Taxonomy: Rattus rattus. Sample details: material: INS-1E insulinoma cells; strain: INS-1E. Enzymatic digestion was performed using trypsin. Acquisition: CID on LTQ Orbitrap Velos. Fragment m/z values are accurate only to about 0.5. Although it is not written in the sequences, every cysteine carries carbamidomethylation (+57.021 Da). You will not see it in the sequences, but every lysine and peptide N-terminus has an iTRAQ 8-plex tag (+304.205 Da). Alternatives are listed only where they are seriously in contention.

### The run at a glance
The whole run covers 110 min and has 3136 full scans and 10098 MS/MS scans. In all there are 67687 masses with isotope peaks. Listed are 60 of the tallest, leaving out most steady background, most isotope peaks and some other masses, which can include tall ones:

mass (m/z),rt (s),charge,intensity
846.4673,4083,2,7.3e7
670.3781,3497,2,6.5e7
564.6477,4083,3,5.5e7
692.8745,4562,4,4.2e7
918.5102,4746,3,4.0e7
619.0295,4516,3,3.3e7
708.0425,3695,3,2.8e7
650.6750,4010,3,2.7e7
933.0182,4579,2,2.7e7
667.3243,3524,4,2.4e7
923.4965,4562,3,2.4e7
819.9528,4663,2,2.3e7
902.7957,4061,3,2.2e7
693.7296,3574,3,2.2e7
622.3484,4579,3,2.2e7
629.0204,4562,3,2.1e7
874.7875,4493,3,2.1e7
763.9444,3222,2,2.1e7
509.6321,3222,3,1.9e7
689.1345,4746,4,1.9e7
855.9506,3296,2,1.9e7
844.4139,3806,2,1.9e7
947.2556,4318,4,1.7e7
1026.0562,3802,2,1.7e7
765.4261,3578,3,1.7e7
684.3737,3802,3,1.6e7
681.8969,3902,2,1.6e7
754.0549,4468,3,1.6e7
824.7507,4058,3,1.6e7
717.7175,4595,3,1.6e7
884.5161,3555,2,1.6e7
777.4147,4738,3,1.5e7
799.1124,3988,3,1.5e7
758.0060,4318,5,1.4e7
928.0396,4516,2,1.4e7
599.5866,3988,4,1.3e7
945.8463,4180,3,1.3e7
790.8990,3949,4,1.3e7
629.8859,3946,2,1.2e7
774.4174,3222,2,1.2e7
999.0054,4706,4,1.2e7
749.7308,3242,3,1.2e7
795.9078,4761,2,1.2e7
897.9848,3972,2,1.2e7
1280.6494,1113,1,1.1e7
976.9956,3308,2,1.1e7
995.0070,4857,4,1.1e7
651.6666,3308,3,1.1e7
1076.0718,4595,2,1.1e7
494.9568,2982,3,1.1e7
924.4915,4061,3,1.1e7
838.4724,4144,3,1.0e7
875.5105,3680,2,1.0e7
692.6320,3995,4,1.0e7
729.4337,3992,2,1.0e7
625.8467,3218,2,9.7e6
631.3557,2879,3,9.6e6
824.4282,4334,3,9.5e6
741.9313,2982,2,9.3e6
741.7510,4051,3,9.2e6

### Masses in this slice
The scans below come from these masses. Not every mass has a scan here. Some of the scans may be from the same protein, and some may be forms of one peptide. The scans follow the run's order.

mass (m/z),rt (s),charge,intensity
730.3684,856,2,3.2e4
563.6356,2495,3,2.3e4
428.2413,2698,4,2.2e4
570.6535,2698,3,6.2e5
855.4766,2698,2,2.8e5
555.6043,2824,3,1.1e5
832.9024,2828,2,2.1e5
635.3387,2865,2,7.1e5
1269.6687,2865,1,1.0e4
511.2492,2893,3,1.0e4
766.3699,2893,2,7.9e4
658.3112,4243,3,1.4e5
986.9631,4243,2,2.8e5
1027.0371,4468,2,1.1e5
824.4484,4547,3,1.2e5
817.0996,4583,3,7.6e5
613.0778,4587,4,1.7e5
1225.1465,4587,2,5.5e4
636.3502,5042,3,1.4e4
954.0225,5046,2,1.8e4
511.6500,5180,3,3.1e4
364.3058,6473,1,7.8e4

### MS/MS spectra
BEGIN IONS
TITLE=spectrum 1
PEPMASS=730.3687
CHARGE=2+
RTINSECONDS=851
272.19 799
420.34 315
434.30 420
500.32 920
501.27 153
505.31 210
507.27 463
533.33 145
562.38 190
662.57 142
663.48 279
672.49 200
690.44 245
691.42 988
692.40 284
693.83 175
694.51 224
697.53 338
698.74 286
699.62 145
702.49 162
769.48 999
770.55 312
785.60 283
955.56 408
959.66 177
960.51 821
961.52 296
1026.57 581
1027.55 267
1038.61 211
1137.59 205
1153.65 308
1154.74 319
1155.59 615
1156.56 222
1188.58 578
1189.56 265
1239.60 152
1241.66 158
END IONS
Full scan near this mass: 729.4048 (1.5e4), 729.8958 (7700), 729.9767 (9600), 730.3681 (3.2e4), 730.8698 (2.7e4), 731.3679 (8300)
Sequence: EAGEPGDVEPR
Certainty: almost certain
Matched peaks: y2 at 272.19, b1 at 434.30, y4 at 500.32, y4 iso1 at 501.27, b2 at 505.31, b3 at 562.38, a4 at 663.48, y6 at 672.49, b4 at 691.42, b4 iso1 at 692.40, y7 at 769.48, y7 iso1 at 770.55, y9 at 955.56, b7 at 960.51, b7 iso1 at 961.52, y10 at 1026.57, y10 iso1 at 1027.55, b9 at 1188.58, b9 iso1 at 1189.56

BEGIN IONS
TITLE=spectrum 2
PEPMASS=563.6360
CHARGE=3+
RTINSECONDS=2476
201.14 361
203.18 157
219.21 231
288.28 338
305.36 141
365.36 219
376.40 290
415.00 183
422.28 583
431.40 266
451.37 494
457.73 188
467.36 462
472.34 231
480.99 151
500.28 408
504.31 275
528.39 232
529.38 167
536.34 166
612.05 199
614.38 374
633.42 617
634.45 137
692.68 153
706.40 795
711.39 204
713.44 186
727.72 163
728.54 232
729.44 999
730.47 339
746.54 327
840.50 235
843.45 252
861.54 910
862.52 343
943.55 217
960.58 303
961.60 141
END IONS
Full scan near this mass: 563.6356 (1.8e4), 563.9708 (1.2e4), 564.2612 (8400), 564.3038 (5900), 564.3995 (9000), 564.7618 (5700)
Sequence: AQELDVDM[+31.9898]K
Certainty: highly likely
Matched peaks: b1 at 376.40, y4(2+) at 415.00, b5-H2O(2+) at 422.28, b5(2+) at 431.40, y1 at 451.37, y5(2+) at 472.34, b6(2+) at 480.99, b2 at 504.31, y2 at 614.38, b3 at 633.42, b3 iso1 at 634.45, y3-H2O at 711.39, y3 at 729.44, y3 iso1 at 730.47, b4 at 746.54, b5 at 861.54, b5 iso1 at 862.52, y5 at 943.55, b6 at 960.58, b6 iso1 at 961.60

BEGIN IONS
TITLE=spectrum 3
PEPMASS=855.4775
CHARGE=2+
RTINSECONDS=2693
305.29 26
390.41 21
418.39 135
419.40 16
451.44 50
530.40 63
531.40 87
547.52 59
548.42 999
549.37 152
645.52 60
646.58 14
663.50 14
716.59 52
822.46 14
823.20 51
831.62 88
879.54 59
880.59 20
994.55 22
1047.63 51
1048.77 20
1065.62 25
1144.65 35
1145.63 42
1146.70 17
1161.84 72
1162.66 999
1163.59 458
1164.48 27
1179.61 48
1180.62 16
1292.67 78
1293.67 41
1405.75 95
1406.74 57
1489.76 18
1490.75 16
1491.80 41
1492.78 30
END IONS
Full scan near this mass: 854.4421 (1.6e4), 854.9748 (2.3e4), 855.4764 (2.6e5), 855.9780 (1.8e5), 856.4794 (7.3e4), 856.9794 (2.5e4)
Sequence: IINADSEDPK
Certainty: almost certain
Matched peaks: a1 at 390.41, b1 at 418.39, b1 iso1 at 419.40, y1 at 451.44, y2-H2O at 530.40, b2 at 531.40, y2 at 548.42, y2 iso1 at 549.37, b3 at 645.52, b3 iso1 at 646.58, y3 at 663.50, b4 at 716.59, b5 at 831.62, y5 at 879.54, y5 iso1 at 880.59, y6 at 994.55, y7 at 1065.62, b8-H2O at 1144.65, b8-NH3 at 1145.63, b8-NH3 iso1 at 1146.70, b8 at 1162.66, b8 iso1 at 1163.59, y8 at 1179.61, y8 iso1 at 1180.62, y9 at 1292.67, y9 iso1 at 1293.67

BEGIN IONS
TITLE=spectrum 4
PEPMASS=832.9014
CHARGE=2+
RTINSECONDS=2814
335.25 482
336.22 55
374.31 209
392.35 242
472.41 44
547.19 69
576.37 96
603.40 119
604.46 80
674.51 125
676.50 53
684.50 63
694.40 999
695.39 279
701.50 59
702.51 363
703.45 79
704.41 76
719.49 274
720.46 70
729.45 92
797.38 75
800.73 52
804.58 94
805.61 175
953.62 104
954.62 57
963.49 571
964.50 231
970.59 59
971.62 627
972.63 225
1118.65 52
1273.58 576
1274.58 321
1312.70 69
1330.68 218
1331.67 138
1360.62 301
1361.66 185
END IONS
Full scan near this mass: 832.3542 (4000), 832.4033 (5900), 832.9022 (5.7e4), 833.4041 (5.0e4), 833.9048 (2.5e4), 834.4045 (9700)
Sequence: SPNVPGDFPDCR
Certainty: almost certain
Matched peaks: y2 at 335.25, b1 at 392.35, b2-NH3 at 472.41, y4 at 547.19, b3 at 603.40, a4 at 674.51, y5-H2O at 676.50, b4-H2O at 684.50, y5 at 694.40, y5 iso1 at 695.39, b4 at 702.51, b4 iso1 at 703.45, b7-H2O at 953.62, y8 at 963.49, y8 iso1 at 964.50, b7 at 971.62, b7 iso1 at 972.63, b8 at 1118.65, y11 at 1273.58, y11 iso1 at 1274.58, b10-H2O at 1312.70, b10 at 1330.68, b10 iso1 at 1331.67

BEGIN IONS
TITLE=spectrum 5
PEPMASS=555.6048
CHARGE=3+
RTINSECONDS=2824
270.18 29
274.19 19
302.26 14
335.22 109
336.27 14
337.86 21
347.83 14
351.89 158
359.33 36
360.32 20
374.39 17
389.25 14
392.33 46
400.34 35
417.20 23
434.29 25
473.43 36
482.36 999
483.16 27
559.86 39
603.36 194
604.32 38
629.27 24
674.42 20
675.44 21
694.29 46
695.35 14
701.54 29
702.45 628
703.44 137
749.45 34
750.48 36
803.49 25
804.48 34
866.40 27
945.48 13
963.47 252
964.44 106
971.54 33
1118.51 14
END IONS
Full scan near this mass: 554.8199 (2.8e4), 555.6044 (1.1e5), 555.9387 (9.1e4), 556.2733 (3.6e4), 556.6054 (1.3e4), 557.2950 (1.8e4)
Same neutral mass as scan 4, at another charge and at about the same time. The peaks in common include that scan's b1, b3, b4, b7, y2, y5 and y8.
Sequence: SPNVPGDFPDCR
Certainty: almost certain
Matched peaks: y2 at 335.22, b4(2+) at 351.89, b1 at 392.33, y8-H2O(2+) at 473.43, y8(2+) at 482.36, b8(2+) at 559.86, b3 at 603.36, b3 iso1 at 604.32, a4 at 674.42, y5 at 694.29, y5 iso1 at 695.35, b4 at 702.45, b4 iso1 at 703.44, y7 at 866.40, y8 at 963.47, y8 iso1 at 964.44, b7 at 971.54

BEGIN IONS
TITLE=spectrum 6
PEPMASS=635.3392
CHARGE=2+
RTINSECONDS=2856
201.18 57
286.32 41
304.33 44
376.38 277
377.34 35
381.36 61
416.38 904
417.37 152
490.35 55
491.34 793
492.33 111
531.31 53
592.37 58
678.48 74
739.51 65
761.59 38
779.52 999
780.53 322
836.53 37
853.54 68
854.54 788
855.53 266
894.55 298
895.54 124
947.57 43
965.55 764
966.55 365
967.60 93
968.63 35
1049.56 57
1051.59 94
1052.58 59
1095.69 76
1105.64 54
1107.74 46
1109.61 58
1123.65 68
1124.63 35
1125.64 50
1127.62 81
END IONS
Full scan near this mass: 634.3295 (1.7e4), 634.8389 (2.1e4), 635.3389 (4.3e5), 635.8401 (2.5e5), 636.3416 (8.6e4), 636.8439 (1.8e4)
Sequence: ADTFDLQR
Certainty: almost certain
Matched peaks: y2-NH3 at 286.32, b1 at 376.38, b1 iso1 at 377.34, y6-H2O(2+) at 381.36, y3 at 416.38, y3 iso1 at 417.37, b2 at 491.34, b2 iso1 at 492.33, y4 at 531.31, b3 at 592.37, y5 at 678.48, b4 at 739.51, y6-H2O at 761.59, y6 at 779.52, y6 iso1 at 780.53, b5-H2O at 836.53, b5 at 854.54, b5 iso1 at 855.53, y7 at 894.55, y7 iso1 at 895.54, b7 at 1095.69

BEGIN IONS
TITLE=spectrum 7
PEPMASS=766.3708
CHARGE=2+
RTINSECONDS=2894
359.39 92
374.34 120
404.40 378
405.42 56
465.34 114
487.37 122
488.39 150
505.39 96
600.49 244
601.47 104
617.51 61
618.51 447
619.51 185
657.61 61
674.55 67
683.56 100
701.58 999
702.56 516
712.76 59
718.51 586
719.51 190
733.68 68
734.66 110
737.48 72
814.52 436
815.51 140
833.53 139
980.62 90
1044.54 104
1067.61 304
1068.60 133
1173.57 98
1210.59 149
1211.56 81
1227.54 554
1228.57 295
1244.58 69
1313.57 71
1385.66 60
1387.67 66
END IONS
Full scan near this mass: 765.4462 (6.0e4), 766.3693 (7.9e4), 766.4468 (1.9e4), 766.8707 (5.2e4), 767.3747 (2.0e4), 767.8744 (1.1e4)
Sequence: CSFDTEEALR
Certainty: almost certain
Matched peaks: y3 at 359.39, b1 at 465.34, y4 at 488.39, y5-NH3 at 600.49, y5-NH3 iso1 at 601.47, y5 at 617.51, y6 at 718.51, y6 iso1 at 719.51, b4 at 814.52, y7 at 833.53, y8 at 980.62, b6 at 1044.54, y9 at 1067.61, y9 iso1 at 1068.60, b7 at 1173.57, b8 at 1244.58

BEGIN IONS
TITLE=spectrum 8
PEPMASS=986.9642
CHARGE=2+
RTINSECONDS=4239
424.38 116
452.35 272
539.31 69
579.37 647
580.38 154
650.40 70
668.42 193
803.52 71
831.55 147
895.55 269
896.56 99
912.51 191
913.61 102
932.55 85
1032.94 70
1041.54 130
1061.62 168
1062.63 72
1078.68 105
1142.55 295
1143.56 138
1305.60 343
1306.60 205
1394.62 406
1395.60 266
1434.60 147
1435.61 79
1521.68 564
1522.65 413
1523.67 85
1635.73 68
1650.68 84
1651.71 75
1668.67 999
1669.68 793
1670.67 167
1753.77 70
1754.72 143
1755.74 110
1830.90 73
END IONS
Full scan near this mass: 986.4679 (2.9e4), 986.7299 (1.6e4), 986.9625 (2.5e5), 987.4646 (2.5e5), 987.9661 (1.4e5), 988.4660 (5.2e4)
Sequence: FSEYTEW[+31.9898]DLQYR
Certainty: highly likely
Matched peaks: a1 at 424.38, b1 at 452.35, b2 at 539.31, y4 at 579.37, y4 iso1 at 580.38, b3-H2O at 650.40, b3 at 668.42, a4 at 803.52, b4 at 831.55, y6 at 912.51, y6 iso1 at 913.61, b5 at 932.55, y7 at 1041.54, b6 at 1061.62, b6 iso1 at 1062.63, y8 at 1142.55, y8 iso1 at 1143.56, y9 at 1305.60, y9 iso1 at 1306.60, b8 at 1394.62, b8 iso1 at 1395.60, y10 at 1434.60, y10 iso1 at 1435.61, y11 at 1521.68, y11 iso1 at 1522.65, b10 at 1635.73

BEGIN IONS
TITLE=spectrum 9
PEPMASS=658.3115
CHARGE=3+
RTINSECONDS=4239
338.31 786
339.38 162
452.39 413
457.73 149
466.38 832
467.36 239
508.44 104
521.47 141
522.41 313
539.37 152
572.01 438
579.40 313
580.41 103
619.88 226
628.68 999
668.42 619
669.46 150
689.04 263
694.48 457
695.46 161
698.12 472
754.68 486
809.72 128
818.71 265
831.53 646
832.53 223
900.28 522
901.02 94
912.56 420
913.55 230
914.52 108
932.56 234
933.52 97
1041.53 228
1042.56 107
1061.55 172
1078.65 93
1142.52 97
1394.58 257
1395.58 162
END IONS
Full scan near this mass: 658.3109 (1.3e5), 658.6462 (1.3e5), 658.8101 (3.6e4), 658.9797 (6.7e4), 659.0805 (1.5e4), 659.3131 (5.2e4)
Same neutral mass as scan 8, at another charge and at about the same time. Recurring here: that scan's b4, b5, b6, b8, y4, y6, y7 and y8.
Sequence: FSEYTEW[+31.9898]DLQYR
Certainty: highly likely
Matched peaks: y2 at 338.31, b1 at 452.39, y3 at 466.38, y3 iso1 at 467.36, y7(2+) or b2-H2O at 521.47, b6-H2O(2+) at 522.41, b2 at 539.37, y8(2+) at 572.01, y4 at 579.40, y4 iso1 at 580.41, b3 at 668.42, b3 iso1 at 669.46, b8-H2O(2+) at 689.04, y5 at 694.48, y5 iso1 at 695.46, b8(2+) at 698.12, b9(2+) at 754.68, b10-H2O(2+) at 809.72, b10(2+) at 818.71, b4 at 831.53, b4 iso1 at 832.53, b11(2+) at 900.28, y6 at 912.56, y6 iso1 at 913.55, b5 at 932.56, b5 iso1 at 933.52, y7 at 1041.53, y7 iso1 at 1042.56, b6 at 1061.55, y8 at 1142.52, b8 at 1394.58, b8 iso1 at 1395.58

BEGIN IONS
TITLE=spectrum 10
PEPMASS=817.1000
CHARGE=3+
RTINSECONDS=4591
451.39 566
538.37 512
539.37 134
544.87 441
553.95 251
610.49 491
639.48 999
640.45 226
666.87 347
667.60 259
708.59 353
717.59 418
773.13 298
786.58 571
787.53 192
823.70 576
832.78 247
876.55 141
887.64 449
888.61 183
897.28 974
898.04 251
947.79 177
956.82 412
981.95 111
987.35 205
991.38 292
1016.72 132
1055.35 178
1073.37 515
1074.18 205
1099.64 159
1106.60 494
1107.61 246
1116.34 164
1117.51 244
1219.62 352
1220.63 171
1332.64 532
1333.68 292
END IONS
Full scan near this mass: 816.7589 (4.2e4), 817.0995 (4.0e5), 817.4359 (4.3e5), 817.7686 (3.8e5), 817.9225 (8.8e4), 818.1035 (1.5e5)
Sequence: NAEGEATELITETFTSK
Certainty: almost certain
Matched peaks: y1 at 451.39, y2 at 538.37, y2 iso1 at 539.37, b8-H2O(2+) at 544.87, b8(2+) at 553.95, b9(2+) at 610.49, y3 at 639.48, y3 iso1 at 640.45, b10(2+) at 666.87, b11-H2O(2+) at 708.59, b11(2+) at 717.59, b12-H2O(2+) at 773.13, y4 at 786.58, b13(2+) at 832.78, b6 at 876.55, y5 or y13(2+) at 887.64, b14-H2O(2+) at 897.28, b15-H2O(2+) at 947.79, b15(2+) at 956.82, y6 at 1016.72, y7-H2O at 1099.64, b8 at 1106.60, b8 iso1 at 1107.61, b9 at 1219.62, b9 iso1 at 1220.63, b10 at 1332.64, b10 iso1 at 1333.68

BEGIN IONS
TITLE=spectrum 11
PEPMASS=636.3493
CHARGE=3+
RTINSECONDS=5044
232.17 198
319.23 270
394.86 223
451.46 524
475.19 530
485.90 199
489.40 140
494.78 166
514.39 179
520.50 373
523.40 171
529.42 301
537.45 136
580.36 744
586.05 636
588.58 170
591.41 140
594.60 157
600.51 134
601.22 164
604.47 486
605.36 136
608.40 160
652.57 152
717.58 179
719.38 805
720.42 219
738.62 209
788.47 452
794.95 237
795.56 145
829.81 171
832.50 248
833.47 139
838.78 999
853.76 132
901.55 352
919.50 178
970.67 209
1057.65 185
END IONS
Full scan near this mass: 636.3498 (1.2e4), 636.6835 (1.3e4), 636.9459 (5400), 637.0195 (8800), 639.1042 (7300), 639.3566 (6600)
Sequence: LAVEALSSLDGDLSGR
Certainty: almost certain
Matched peaks: y2 at 232.17, y3 at 319.23, b6(2+) or y9-H2O(2+) at 451.46, b2 at 489.40, y10-H2O(2+) or b7(2+) at 494.78, b8-H2O(2+) at 529.42, b9-H2O(2+) at 586.05, b3 at 588.58, y6 at 604.47, y6 iso1 at 605.36, b10(2+) at 652.57, b4 at 717.58, y7 at 719.38, y7 iso1 at 720.42, b12(2+) at 738.62, b5 at 788.47, b13(2+) at 794.95, y8 at 832.50, y8 iso1 at 833.47, b14(2+) at 838.78, b6 at 901.55, y9 at 919.50, b7-H2O at 970.67, b8-H2O at 1057.65

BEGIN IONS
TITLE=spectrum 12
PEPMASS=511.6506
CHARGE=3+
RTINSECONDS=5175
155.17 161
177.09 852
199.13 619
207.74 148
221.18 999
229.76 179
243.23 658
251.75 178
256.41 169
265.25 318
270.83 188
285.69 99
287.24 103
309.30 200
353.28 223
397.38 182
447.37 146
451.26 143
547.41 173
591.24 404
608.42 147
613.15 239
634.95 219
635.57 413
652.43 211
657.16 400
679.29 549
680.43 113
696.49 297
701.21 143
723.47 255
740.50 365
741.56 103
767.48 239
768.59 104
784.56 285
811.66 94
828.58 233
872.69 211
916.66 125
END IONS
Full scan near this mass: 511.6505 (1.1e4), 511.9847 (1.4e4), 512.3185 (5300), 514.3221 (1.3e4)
Sequence: none found

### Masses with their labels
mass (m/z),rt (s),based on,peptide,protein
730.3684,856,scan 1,EAGEPGDVEPR,G3bp1
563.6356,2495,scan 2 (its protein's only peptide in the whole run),AQELDVDM[+31.9898]K,Ndufs8 (rests on one peptide)
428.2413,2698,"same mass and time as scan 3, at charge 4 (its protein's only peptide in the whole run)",IINADSEDPK,Psmc2 (rests on one peptide)
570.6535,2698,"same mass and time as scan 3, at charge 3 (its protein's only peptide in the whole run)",IINADSEDPK,Psmc2 (rests on one peptide)
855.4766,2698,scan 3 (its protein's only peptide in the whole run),IINADSEDPK,Psmc2 (rests on one peptide)
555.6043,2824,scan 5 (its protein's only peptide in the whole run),SPNVPGDFPDCR,Pop1 (rests on one peptide)
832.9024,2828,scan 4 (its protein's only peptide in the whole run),SPNVPGDFPDCR,Pop1 (rests on one peptide)
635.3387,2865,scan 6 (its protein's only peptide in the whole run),ADTFDLQR,Tusc3 (rests on one peptide)
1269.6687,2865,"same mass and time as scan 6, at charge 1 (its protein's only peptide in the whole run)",ADTFDLQR,Tusc3 (rests on one peptide)
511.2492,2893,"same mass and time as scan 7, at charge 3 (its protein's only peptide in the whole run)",CSFDTEEALR,Mier1 (rests on one peptide)
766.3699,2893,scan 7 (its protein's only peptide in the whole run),CSFDTEEALR,Mier1 (rests on one peptide)
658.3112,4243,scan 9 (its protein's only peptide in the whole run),FSEYTEW[+31.9898]DLQYR,Man2a1 (rests on one peptide)
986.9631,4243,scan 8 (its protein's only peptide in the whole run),FSEYTEW[+31.9898]DLQYR,Man2a1 (rests on one peptide)
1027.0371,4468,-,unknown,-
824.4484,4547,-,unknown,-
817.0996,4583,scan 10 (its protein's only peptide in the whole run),NAEGEATELITETFTSK,Ercc3 (rests on one peptide)
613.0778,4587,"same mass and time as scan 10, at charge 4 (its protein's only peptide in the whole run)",NAEGEATELITETFTSK,Ercc3 (rests on one peptide)
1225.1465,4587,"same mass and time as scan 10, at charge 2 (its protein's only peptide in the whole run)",NAEGEATELITETFTSK,Ercc3 (rests on one peptide)
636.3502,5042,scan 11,LAVEALSSLDGDLSGR,Ckb
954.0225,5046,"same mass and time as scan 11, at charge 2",LAVEALSSLDGDLSGR,Ckb
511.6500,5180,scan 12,unknown,-
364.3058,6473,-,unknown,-